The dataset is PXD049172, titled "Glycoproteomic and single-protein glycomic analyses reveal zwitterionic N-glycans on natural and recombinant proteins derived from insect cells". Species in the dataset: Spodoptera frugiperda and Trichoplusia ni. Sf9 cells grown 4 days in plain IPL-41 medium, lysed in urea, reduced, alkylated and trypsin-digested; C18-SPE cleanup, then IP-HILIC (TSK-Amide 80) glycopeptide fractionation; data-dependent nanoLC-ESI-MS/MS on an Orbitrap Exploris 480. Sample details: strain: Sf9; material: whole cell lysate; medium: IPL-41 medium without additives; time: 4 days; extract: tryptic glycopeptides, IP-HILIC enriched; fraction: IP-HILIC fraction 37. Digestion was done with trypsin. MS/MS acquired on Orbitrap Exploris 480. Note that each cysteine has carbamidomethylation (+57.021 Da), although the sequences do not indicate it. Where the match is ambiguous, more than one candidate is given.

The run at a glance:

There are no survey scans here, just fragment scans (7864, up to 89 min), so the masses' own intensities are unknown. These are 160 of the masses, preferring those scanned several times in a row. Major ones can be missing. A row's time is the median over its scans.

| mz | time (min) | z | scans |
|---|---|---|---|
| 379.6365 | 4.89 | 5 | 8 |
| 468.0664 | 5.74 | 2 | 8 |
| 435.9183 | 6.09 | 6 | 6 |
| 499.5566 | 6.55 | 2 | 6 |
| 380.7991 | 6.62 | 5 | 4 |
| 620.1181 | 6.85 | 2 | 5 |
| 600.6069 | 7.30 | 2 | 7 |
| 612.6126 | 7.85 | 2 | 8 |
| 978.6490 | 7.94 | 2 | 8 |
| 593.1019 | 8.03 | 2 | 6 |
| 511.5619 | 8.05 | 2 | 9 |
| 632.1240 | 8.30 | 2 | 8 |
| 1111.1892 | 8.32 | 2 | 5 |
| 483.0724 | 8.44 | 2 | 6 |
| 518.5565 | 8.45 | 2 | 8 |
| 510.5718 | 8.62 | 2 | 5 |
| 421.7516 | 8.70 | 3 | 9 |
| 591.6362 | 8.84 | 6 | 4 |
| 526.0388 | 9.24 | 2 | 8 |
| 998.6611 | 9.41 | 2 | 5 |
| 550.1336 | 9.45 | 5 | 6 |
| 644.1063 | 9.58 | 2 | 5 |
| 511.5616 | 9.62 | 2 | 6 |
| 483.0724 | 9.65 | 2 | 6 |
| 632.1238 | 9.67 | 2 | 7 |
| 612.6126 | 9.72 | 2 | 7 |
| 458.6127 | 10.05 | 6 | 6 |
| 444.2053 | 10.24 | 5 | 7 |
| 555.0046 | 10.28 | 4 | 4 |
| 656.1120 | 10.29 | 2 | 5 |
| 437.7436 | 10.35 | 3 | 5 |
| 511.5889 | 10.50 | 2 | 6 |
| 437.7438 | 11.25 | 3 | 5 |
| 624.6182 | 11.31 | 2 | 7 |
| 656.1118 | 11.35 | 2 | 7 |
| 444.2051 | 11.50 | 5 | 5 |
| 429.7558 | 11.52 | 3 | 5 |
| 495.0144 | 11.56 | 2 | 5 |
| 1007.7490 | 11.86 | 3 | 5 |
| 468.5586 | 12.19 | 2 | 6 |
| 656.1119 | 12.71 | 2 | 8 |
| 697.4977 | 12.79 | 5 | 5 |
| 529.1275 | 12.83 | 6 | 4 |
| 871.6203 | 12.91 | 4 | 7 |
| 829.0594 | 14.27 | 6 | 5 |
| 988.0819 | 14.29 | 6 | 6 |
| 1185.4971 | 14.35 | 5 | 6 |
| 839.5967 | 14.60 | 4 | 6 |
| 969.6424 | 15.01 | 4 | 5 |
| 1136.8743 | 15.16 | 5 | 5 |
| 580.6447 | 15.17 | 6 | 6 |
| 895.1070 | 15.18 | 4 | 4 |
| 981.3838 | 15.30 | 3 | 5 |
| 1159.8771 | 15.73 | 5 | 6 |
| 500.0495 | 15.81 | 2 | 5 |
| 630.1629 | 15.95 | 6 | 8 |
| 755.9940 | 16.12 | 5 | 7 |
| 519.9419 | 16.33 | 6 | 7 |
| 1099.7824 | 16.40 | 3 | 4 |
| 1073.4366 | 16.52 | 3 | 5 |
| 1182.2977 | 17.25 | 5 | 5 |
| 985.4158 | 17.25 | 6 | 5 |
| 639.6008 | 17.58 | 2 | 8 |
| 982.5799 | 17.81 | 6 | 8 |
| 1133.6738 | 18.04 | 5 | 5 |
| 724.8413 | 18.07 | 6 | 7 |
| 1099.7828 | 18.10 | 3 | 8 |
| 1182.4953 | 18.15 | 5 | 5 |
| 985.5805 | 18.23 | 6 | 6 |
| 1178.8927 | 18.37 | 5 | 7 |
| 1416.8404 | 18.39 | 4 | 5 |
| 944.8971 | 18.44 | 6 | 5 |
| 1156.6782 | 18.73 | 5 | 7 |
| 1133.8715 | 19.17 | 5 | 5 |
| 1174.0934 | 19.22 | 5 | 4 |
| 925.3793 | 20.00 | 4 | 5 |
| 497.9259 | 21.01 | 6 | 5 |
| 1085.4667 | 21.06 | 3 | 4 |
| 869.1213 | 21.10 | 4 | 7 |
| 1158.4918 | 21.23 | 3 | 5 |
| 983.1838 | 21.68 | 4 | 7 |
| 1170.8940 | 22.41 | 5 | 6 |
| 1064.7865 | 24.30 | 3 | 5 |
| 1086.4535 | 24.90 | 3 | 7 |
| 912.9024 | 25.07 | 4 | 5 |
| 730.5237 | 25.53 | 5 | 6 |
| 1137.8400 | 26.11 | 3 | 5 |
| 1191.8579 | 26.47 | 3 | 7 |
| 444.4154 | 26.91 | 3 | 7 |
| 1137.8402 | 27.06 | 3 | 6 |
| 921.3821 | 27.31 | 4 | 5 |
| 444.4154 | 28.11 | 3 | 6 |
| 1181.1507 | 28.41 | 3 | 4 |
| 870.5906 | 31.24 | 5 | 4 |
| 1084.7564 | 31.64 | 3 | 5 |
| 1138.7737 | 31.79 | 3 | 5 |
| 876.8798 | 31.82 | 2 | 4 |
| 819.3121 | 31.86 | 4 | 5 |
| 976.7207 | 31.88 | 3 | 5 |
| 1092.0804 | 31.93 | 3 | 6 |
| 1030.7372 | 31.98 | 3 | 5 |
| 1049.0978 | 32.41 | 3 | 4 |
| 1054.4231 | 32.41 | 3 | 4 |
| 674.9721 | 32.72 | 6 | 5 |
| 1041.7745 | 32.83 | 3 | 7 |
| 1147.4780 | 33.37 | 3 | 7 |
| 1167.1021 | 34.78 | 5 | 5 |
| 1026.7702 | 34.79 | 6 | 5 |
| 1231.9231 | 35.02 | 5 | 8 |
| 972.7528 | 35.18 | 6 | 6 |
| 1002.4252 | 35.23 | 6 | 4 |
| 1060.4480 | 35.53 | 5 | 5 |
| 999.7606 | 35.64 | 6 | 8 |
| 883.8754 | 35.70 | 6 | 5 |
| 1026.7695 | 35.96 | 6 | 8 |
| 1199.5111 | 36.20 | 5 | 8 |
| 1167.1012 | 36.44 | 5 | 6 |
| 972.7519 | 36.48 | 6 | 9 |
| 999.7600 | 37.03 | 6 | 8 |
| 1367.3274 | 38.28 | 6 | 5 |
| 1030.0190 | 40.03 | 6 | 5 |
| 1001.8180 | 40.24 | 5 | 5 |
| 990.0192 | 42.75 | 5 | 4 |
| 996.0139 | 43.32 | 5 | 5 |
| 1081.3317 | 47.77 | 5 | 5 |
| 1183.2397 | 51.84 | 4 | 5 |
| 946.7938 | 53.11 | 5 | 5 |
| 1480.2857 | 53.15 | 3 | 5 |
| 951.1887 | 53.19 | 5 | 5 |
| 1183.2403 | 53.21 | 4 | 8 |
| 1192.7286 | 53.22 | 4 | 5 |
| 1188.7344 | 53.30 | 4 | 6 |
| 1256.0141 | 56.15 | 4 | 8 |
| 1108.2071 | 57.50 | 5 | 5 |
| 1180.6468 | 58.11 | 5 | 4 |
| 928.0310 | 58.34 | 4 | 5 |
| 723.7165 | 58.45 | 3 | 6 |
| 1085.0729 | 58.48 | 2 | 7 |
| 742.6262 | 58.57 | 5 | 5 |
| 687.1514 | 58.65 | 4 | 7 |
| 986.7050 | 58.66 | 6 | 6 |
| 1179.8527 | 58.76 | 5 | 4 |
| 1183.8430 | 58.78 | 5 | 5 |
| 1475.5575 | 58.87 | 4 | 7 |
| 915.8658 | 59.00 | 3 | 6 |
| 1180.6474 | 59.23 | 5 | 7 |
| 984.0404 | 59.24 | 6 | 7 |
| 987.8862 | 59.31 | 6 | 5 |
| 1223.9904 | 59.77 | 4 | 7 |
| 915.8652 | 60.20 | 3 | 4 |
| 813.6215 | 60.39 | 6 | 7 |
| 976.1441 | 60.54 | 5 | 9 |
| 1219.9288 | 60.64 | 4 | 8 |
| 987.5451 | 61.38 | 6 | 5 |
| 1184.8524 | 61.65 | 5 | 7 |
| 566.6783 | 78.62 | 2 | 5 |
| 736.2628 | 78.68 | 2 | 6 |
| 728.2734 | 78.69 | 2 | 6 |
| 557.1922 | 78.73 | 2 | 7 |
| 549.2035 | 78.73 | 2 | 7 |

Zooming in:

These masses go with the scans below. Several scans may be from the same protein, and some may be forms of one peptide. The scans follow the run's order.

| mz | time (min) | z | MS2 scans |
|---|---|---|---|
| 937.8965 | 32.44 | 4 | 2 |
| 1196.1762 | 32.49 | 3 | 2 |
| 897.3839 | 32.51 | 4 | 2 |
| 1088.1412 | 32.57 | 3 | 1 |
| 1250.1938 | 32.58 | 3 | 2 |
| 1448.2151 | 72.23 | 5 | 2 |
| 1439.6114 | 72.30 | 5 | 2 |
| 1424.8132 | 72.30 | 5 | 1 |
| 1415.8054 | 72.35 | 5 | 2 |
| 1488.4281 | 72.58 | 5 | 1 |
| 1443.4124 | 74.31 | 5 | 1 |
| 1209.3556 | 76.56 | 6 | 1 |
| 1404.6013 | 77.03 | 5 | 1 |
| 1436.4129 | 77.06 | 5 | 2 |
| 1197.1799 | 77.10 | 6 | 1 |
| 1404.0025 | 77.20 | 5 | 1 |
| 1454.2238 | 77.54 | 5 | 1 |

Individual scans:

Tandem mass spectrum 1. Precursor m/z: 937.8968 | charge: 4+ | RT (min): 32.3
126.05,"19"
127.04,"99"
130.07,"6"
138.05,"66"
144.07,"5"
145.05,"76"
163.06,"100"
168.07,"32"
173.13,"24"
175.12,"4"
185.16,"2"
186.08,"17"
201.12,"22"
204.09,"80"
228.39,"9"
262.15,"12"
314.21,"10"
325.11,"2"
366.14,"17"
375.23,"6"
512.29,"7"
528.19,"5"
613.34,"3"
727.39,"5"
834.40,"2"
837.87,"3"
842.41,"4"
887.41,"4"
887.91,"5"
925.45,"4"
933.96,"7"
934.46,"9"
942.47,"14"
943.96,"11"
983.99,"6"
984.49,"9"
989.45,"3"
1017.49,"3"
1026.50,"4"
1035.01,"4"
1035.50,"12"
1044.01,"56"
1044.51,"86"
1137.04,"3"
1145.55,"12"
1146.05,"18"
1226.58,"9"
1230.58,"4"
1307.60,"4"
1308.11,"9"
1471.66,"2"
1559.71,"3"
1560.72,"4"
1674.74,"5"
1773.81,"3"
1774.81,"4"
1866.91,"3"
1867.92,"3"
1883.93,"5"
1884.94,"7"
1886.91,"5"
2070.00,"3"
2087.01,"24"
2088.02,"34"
Sequences that fit:
1. TVIVDNNTWNNTHISR with an N-glycan of composition HexNAc2Hex9 (+1864.634 Da) (unlocalised)	90%
From: Dolichyl-diphosphooligosaccharide--protein glycosyltransferase subunit STT3A (LOC118262609, A0A2H1VSY6)
Fragment matches:
y1	175.12
y2	262.15
y3	375.23
y4	512.29
y5	613.34
y6	727.39
y12	1471.66
y14++	842.41
b2	201.12
b3	314.21
a2	173.13
HexNAc fragment oxonium	138.05
HexNAc fragment oxonium	144.07
HexNAc-2H2O oxonium	168.07
HexNAc-H2O oxonium	186.08
HexNAc oxonium	204.09
HexHexNAc oxonium	366.14
Hex2HexNAc oxonium	528.19
Y0++	942.47
Y1++	1044.01
Y2++	1145.55
Y3++	1226.58
Y4++	1307.60
Y0	1883.93
Y1	2087.01
Y1++ isotope	1044.51
Y2++ isotope	1146.05
Y4++ isotope	1308.11
Y0 isotope	1884.94
Y1 isotope	2088.02

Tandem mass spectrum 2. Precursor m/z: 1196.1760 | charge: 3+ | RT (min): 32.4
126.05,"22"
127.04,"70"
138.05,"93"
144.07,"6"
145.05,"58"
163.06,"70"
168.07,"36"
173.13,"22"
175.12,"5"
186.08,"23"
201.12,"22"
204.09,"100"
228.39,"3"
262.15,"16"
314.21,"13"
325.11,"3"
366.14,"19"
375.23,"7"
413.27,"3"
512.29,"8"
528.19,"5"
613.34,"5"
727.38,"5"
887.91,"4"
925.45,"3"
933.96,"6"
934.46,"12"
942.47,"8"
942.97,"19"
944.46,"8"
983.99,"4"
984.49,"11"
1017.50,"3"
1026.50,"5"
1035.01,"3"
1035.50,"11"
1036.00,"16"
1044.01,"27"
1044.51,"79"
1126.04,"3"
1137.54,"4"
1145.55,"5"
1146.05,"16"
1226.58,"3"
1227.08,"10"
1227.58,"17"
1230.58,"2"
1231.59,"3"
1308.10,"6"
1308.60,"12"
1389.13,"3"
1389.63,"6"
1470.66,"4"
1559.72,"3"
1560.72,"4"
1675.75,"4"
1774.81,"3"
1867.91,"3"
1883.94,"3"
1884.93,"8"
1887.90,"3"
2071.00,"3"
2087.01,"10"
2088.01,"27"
Sequences that fit:
1. TVIVDNNTWNNTHISR, carrying an N-glycan of composition HexNAc2Hex8 (+1702.581 Da) at an undetermined site	90%
From: Dolichyl-diphosphooligosaccharide--protein glycosyltransferase subunit STT3A (LOC118262609, A0A2H1VSY6)
Fragment matches:
y1	175.12
y2	262.15
y3	375.23
y4	512.29
y5	613.34
y6	727.38
b2	201.12
b3	314.21
b4	413.27
a2	173.13
HexNAc fragment oxonium	138.05
HexNAc fragment oxonium	144.07
HexNAc-2H2O oxonium	168.07
HexNAc-H2O oxonium	186.08
HexNAc oxonium	204.09
HexHexNAc oxonium	366.14
Hex2HexNAc oxonium	528.19
Y0++	942.47
Y1++	1044.01
Y2++	1145.55
Y3++	1226.58
Y0	1883.94
Y1	2087.01

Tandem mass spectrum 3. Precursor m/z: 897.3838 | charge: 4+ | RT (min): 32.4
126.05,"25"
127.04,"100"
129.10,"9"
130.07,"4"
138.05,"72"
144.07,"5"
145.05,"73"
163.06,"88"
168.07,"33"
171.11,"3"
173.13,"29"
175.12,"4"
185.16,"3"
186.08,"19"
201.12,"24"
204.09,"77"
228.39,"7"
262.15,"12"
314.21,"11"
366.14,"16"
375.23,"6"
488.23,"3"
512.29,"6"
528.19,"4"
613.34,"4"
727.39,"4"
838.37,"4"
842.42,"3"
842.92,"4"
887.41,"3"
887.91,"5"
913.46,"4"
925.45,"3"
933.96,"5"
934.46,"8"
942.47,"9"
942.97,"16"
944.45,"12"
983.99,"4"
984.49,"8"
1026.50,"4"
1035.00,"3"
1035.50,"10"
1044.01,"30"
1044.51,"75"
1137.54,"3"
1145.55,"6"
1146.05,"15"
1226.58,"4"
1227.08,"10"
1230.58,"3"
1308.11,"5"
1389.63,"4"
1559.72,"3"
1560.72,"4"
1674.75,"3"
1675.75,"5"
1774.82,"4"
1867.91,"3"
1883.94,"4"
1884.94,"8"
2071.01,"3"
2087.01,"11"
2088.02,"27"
Sequences that fit:
1. TVIVDNNTWNNTHISR with an N-glycan of composition HexNAc2Hex8 (+1702.581 Da); the site is not settled	90%
From: Dolichyl-diphosphooligosaccharide--protein glycosyltransferase subunit STT3A (LOC118262609, A0A2H1VSY6)
Fragment matches:
y1	175.12
y2	262.15
y3	375.23
y4	512.29
y5	613.34
y6	727.39
y14++	842.42
b2	201.12
b3	314.21
a2	173.13
HexNAc fragment oxonium	138.05
HexNAc fragment oxonium	144.07
HexNAc-2H2O oxonium	168.07
HexNAc-H2O oxonium	186.08
HexNAc oxonium	204.09
HexHexNAc oxonium	366.14
Hex2HexNAc oxonium	528.19
Y0++	942.47
Y1++	1044.01
Y2++	1145.55
Y3++	1226.58
Y0	1883.94
Y1	2087.01
y14++ isotope	842.92
Y0++ isotope	942.97
Y1++ isotope	1044.51
Y2++ isotope	1146.05
Y3++ isotope	1227.08
Y0 isotope	1884.94
Y1 isotope	2088.02

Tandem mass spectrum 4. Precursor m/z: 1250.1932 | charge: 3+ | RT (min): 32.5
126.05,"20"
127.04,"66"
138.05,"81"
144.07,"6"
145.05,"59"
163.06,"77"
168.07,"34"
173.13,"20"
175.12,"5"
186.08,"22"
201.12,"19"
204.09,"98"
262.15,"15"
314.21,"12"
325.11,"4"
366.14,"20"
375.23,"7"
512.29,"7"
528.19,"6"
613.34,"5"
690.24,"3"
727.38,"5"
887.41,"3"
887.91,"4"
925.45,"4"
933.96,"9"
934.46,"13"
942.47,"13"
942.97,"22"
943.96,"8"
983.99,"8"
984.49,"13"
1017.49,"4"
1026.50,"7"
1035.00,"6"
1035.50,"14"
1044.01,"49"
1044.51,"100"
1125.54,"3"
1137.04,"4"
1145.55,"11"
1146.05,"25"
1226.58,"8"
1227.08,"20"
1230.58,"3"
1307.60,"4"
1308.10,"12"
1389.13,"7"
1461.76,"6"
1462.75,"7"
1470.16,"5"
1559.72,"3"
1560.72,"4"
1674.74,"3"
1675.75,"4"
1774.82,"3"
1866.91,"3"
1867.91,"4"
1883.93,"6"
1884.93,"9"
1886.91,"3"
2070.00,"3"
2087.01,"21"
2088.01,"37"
Sequences that fit:
1. TVIVDNNTWNNTHISR, carrying an N-glycan of composition HexNAc2Hex9 (+1864.634 Da) at an undetermined site	90%
From: Dolichyl-diphosphooligosaccharide--protein glycosyltransferase subunit STT3A (LOC118262609, A0A2H1VSY6)
Fragment matches:
y1	175.12
y2	262.15
y3	375.23
y4	512.29
y5	613.34
y6	727.38
b2	201.12
b3	314.21
a2	173.13
HexNAc fragment oxonium	138.05
HexNAc fragment oxonium	144.07
HexNAc-2H2O oxonium	168.07
HexNAc-H2O oxonium	186.08
HexNAc oxonium	204.09
HexHexNAc oxonium	366.14
Hex2HexNAc oxonium	528.19
Y0++	942.47
Y1++	1044.01
Y2++	1145.55
Y3++	1226.58
Y4++	1307.60
Y0	1883.93
Y1	2087.01
Y0++ isotope	942.97
Y1++ isotope	1044.51
Y2++ isotope	1146.05
Y3++ isotope	1227.08
Y4++ isotope	1308.10
Y0 isotope	1884.93
Y1 isotope	2088.01

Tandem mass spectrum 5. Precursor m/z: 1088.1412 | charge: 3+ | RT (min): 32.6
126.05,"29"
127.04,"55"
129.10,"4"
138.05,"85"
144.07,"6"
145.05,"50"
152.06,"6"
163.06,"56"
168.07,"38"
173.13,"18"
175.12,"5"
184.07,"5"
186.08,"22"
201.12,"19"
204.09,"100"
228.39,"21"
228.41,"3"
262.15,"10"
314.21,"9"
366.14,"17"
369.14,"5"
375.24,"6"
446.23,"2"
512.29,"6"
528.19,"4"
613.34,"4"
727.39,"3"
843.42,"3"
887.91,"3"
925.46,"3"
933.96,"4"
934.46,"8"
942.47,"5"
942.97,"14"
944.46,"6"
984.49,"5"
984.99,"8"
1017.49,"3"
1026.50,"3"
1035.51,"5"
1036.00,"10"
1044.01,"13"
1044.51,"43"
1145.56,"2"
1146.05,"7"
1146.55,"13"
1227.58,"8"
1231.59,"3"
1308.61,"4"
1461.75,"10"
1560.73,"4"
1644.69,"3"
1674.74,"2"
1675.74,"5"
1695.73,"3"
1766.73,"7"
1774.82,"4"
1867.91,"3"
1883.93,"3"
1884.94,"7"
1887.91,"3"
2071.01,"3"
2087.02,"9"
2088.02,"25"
Sequences that fit:
1. TVIVDNNTWNNTHISR with an N-glycan of composition HexNAc2Hex6 (+1378.476 Da) (unlocalised)	90%
From: Dolichyl-diphosphooligosaccharide--protein glycosyltransferase subunit STT3A (LOC118262609, A0A2H1VSY6)
Fragment matches:
y1	175.12
y2	262.15
y3	375.24
y4	512.29
y5	613.34
y6	727.39
b2	201.12
b3	314.21
a2	173.13
HexNAc fragment oxonium	138.05
HexNAc fragment oxonium	144.07
HexNAc-2H2O oxonium	168.07
HexNAc-H2O oxonium	186.08
HexNAc oxonium	204.09
HexHexNAc oxonium	366.14
Hex2HexNAc oxonium	528.19
Y0++	942.47
Y1++	1044.01
Y2++	1145.56
Y0	1883.93
Y1	2087.02

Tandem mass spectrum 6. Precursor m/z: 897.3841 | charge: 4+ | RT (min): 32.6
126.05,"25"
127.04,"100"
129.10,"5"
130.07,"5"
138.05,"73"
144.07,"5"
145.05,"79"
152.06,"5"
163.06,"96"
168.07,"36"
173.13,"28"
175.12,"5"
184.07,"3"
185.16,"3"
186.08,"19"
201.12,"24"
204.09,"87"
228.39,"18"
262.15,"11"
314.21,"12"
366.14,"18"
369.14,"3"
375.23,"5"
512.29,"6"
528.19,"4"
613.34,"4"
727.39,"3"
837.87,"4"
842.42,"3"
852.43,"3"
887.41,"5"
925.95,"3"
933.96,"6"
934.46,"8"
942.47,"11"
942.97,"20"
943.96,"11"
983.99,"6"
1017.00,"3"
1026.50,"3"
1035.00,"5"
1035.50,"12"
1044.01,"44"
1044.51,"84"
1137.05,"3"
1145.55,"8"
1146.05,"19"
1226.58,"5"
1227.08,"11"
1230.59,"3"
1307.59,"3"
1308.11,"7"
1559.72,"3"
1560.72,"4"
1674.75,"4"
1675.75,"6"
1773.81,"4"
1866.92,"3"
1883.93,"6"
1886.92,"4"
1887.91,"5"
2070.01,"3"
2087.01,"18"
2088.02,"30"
Sequences that fit:
1. TVIVDNNTWNNTHISR and an N-glycan of composition HexNAc2Hex8 (+1702.581 Da), position not fixed by the fragments	90%
From: Dolichyl-diphosphooligosaccharide--protein glycosyltransferase subunit STT3A (LOC118262609, A0A2H1VSY6)
Fragment matches:
y1	175.12
y2	262.15
y3	375.23
y4	512.29
y5	613.34
y6	727.39
y14++	842.42
b2	201.12
b3	314.21
b9-NH3	1026.50
a2	173.13
HexNAc fragment oxonium	138.05
HexNAc fragment oxonium	144.07
HexNAc-2H2O oxonium	168.07
HexNAc-H2O oxonium	186.08
HexNAc oxonium	204.09
HexHexNAc oxonium	366.14
Hex2HexNAc oxonium	528.19
Y0++	942.47
Y1++	1044.01
Y2++	1145.55
Y3++	1226.58
Y4++	1307.59
Y0	1883.93
Y1	2087.01
Y0++ isotope	942.97
Y1++ isotope	1044.51
Y2++ isotope	1146.05
Y3++ isotope	1227.08
Y1 isotope	2088.02

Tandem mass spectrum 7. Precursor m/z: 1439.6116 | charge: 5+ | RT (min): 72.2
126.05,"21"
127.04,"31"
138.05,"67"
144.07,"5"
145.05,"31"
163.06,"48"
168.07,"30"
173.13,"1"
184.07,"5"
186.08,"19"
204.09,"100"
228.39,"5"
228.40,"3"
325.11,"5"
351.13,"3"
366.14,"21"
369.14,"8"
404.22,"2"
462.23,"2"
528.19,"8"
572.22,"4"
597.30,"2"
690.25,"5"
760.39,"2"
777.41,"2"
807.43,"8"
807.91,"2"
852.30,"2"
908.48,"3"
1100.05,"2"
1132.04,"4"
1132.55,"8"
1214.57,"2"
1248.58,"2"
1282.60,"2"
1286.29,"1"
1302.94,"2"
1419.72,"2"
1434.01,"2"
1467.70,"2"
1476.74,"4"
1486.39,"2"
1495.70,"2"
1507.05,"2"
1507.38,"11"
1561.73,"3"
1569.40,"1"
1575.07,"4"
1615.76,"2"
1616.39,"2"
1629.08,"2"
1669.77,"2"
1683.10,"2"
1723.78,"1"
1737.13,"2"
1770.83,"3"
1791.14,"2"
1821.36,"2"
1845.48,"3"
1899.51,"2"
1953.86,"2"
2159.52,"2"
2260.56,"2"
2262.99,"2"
Sequences that fit: no reliable match

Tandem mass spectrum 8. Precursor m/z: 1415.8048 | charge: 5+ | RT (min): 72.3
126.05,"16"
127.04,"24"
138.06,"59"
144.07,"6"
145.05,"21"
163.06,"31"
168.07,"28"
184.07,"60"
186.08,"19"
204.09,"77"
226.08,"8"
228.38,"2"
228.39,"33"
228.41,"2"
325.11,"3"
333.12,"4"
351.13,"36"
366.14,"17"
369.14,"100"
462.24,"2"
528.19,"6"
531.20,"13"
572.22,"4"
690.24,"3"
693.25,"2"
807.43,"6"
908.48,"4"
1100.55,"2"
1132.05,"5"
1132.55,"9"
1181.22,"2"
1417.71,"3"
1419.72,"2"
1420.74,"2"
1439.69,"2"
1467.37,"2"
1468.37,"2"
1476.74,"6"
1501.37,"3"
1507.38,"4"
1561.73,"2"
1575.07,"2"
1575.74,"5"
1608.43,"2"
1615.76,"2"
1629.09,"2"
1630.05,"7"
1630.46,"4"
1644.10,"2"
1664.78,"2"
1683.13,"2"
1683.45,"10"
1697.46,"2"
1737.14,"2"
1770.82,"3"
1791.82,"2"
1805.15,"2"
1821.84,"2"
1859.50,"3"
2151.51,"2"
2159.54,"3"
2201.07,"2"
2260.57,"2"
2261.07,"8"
Sequences that fit: unassigned

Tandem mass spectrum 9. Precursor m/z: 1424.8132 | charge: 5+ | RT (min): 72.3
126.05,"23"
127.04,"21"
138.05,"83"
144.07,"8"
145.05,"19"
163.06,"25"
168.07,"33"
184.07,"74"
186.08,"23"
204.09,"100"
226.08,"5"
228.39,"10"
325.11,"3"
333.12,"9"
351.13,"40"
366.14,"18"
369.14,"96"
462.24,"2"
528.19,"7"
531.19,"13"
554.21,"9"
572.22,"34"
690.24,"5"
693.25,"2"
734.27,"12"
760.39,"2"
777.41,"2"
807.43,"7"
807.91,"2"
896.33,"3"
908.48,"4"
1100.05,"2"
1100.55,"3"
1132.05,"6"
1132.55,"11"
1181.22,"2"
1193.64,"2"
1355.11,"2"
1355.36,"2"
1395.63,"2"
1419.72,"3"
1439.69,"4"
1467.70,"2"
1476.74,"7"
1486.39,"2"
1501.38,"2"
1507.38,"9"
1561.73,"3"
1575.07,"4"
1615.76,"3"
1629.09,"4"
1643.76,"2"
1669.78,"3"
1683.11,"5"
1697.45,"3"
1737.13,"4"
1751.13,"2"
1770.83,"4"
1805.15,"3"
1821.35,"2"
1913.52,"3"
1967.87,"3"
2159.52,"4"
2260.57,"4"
Sequences that fit: none found

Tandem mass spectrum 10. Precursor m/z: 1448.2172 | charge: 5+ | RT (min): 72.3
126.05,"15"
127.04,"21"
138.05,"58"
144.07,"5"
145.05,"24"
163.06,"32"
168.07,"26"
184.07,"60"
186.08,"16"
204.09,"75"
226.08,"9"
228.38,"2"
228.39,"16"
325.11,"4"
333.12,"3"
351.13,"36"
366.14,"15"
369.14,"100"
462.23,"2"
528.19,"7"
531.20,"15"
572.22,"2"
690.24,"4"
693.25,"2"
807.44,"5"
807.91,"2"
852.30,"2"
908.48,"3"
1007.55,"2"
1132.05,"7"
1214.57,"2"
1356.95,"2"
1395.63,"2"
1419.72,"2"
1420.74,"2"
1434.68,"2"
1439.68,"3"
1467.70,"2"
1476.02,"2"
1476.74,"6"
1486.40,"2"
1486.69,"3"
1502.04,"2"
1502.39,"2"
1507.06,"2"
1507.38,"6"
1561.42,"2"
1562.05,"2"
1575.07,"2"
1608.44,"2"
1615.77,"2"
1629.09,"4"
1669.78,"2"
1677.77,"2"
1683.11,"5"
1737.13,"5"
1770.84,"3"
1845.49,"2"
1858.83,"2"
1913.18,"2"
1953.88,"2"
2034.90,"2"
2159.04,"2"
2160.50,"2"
Sequences that fit: unknown

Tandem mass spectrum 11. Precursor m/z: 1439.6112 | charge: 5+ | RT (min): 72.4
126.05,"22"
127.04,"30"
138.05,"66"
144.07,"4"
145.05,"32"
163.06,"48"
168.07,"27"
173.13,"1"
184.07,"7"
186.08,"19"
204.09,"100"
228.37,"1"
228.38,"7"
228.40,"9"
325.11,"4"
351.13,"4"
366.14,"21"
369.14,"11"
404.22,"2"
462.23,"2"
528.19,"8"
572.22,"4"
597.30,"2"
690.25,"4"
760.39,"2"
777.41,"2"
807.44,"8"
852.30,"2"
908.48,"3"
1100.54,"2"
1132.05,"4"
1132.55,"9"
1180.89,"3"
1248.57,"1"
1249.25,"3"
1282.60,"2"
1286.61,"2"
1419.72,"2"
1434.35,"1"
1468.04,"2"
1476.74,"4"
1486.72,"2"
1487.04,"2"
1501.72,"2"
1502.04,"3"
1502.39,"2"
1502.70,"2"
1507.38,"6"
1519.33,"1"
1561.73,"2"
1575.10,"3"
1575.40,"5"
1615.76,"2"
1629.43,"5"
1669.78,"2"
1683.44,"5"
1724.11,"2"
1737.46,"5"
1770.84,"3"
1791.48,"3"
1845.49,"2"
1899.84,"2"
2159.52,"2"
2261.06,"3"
Sequences that fit: unknown

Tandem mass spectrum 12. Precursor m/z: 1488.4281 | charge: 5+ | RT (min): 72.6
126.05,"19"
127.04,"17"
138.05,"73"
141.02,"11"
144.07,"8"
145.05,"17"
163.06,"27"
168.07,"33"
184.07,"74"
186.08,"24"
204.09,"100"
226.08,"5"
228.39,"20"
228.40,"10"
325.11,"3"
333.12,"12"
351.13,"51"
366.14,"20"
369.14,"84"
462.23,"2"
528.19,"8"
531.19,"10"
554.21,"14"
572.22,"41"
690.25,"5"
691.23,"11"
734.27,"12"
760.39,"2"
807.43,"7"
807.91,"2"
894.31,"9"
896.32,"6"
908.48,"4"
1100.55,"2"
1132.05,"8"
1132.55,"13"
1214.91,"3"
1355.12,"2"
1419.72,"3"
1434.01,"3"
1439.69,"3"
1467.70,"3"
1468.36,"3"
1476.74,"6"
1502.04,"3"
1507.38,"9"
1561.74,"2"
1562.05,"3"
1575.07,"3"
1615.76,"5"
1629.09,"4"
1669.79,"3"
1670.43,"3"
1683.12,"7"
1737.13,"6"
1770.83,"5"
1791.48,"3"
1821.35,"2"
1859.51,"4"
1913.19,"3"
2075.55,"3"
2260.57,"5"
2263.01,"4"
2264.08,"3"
Sequences that fit: not identified

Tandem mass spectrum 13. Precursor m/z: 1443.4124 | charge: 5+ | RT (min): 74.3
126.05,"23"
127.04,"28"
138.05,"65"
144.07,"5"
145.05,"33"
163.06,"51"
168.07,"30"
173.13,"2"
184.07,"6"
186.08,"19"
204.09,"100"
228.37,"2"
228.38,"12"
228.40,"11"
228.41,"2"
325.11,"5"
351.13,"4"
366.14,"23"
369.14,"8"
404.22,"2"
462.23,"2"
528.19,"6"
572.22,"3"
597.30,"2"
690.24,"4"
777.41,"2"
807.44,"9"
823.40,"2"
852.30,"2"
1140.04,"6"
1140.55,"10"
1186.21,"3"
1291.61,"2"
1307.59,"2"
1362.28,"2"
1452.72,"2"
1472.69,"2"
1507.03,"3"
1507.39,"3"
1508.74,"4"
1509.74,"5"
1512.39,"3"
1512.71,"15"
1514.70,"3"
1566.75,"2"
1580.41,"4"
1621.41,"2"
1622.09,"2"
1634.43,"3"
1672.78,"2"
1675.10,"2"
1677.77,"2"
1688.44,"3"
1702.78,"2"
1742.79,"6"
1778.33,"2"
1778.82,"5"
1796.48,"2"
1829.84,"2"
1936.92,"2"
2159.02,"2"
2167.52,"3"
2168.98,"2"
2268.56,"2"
Sequences that fit: no peptide assigned

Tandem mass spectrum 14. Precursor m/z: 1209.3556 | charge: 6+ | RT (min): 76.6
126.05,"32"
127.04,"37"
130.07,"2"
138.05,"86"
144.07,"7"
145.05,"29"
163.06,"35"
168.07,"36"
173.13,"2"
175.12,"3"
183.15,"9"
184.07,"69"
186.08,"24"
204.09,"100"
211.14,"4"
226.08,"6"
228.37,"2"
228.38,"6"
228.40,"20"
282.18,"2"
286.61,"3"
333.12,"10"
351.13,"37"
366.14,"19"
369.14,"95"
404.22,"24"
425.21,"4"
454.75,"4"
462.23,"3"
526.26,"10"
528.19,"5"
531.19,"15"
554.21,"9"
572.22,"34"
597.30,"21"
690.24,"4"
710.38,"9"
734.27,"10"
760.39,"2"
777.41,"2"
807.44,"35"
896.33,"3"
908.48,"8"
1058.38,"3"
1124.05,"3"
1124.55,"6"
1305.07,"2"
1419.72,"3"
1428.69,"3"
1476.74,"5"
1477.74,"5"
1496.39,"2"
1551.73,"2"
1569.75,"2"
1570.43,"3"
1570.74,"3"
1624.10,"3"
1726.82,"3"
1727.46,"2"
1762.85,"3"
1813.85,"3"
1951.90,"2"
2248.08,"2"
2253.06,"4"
Sequences that fit: no reliable match

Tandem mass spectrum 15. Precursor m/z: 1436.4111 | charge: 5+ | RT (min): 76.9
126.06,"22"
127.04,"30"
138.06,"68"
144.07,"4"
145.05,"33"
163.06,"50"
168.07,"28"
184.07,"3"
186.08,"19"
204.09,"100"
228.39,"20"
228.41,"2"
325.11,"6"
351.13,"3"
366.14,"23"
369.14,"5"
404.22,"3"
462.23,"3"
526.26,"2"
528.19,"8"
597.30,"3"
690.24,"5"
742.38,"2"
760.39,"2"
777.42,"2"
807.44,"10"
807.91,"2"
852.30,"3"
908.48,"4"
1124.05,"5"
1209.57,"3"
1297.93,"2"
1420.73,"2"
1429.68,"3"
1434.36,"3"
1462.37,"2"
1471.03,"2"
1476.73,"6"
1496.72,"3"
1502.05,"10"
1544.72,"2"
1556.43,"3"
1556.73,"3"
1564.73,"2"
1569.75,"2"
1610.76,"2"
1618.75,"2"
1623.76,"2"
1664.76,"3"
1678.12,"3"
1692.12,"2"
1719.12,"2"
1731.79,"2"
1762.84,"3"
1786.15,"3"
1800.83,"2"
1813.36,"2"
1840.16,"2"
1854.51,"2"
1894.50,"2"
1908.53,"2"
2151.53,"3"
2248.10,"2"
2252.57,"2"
Sequences that fit: no confident match

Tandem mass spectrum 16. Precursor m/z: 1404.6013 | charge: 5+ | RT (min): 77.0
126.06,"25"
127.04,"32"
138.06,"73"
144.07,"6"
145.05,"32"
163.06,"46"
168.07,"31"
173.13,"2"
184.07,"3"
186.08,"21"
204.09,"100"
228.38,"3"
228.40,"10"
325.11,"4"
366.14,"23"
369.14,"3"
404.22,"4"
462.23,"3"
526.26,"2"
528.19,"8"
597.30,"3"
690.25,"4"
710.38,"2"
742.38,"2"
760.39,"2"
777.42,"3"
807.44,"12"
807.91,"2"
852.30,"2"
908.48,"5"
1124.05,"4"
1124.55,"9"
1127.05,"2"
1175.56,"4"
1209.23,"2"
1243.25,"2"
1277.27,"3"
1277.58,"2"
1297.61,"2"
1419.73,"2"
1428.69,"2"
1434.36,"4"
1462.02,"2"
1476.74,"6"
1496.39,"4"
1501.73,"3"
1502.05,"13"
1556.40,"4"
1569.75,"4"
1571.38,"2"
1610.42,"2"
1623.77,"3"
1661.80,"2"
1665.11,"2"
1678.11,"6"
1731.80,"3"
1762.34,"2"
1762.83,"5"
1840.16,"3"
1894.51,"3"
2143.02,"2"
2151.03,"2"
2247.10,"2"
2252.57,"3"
Sequences that fit: no peptide assigned

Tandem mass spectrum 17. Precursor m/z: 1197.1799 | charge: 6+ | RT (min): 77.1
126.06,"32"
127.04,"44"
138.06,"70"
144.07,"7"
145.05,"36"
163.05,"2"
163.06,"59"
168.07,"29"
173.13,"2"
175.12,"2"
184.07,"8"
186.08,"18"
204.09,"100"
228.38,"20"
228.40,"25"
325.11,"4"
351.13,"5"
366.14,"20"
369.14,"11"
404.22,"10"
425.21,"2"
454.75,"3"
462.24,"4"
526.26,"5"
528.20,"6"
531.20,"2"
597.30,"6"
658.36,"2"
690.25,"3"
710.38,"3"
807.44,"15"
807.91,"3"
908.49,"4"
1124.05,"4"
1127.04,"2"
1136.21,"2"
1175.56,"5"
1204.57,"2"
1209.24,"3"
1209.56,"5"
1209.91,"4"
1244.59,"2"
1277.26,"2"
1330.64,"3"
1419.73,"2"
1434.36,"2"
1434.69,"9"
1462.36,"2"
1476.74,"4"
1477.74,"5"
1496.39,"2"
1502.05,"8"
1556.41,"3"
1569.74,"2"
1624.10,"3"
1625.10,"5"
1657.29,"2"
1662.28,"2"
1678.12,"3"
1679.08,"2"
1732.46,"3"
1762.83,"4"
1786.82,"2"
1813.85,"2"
Sequences that fit: unassigned

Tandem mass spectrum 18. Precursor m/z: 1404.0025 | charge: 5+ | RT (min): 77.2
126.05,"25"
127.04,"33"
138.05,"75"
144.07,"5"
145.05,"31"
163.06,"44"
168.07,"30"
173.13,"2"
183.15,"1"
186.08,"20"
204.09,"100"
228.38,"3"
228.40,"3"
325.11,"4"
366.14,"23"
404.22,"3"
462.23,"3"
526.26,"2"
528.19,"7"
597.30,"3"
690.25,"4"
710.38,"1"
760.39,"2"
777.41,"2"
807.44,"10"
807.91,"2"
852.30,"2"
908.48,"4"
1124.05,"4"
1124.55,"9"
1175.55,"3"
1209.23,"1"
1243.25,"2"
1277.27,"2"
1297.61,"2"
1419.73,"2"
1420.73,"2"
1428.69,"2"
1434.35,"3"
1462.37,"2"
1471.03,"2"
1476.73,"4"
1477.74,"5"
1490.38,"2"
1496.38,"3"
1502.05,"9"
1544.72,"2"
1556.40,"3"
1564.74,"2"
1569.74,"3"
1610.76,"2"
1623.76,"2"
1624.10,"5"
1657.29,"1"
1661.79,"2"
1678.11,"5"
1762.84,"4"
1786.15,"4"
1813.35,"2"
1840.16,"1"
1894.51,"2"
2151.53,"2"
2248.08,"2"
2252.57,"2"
Sequences that fit: none found

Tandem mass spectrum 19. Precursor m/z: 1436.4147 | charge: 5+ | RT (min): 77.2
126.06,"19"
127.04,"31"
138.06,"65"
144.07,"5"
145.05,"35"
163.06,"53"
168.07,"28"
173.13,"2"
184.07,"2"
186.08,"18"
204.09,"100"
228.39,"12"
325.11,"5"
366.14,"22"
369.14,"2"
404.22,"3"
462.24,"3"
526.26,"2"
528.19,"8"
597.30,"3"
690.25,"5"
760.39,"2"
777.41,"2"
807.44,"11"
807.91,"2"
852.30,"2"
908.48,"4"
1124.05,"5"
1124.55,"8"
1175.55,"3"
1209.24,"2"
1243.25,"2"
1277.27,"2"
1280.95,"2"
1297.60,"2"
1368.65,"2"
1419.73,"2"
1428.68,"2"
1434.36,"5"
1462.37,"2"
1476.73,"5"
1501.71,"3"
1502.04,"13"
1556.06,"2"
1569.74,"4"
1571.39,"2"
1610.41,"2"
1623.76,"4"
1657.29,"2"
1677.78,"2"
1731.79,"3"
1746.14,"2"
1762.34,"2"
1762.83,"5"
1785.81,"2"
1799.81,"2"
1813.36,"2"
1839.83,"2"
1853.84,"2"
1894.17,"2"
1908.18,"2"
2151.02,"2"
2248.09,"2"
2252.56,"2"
Sequences that fit: no peptide assigned

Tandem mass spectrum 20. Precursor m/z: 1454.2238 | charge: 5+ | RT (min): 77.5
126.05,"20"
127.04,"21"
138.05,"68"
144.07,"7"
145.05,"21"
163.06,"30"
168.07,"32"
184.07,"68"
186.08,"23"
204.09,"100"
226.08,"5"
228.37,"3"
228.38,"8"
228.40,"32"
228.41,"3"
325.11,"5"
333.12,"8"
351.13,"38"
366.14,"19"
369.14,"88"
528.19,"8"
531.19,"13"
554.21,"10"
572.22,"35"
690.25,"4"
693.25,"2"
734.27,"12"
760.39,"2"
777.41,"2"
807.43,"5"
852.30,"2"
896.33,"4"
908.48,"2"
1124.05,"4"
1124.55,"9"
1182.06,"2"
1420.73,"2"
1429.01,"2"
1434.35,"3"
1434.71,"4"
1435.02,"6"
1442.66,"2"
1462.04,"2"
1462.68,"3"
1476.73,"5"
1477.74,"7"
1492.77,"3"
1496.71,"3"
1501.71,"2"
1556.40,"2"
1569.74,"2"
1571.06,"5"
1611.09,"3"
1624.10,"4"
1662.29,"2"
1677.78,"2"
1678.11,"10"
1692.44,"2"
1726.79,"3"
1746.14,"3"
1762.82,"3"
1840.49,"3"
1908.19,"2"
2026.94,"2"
Sequences that fit: no reliable match

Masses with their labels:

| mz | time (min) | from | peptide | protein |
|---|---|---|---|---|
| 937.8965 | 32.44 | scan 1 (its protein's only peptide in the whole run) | TVIVDNNTWNNTHISR, carrying an N-glycan of composition HexNAc2Hex9 (+1864.634 Da) at an undetermined site | Dolichyl-diphosphooligosaccharide--protein glycosyltransferase subunit STT3A (A0A2H1VSY6) (rests on one peptide) |
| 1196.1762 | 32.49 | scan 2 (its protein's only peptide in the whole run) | TVIVDNNTWNNTHISR plus an N-glycan of composition HexNAc2Hex8 (+1702.581 Da), site not determined | Dolichyl-diphosphooligosaccharide--protein glycosyltransferase subunit STT3A (A0A2H1VSY6) (rests on one peptide) |
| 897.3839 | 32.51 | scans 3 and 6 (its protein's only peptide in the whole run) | TVIVDNNTWNNTHISR plus an N-glycan of composition HexNAc2Hex8 (+1702.581 Da), site not determined | Dolichyl-diphosphooligosaccharide--protein glycosyltransferase subunit STT3A (A0A2H1VSY6) (rests on one peptide) |
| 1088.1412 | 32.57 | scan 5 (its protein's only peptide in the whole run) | TVIVDNNTWNNTHISR + an N-glycan of composition HexNAc2Hex6 (+1378.476 Da) (site open) | Dolichyl-diphosphooligosaccharide--protein glycosyltransferase subunit STT3A (A0A2H1VSY6) (rests on one peptide) |
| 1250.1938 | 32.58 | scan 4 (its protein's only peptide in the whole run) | TVIVDNNTWNNTHISR plus an N-glycan of composition HexNAc2Hex9 (+1864.634 Da), site not determined | Dolichyl-diphosphooligosaccharide--protein glycosyltransferase subunit STT3A (A0A2H1VSY6) (rests on one peptide) |
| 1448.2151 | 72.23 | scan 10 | unlabelled | - |
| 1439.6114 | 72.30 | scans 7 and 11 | unlabelled | - |
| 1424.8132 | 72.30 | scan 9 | unlabelled | - |
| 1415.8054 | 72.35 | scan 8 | unlabelled | - |
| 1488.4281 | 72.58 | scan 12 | unlabelled | - |
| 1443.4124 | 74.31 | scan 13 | unlabelled | - |
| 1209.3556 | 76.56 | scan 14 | unlabelled | - |
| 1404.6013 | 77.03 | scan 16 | unlabelled | - |
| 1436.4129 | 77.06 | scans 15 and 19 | unlabelled | - |
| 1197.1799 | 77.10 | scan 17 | unlabelled | - |
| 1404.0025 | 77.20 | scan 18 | unlabelled | - |
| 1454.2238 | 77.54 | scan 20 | unlabelled | - |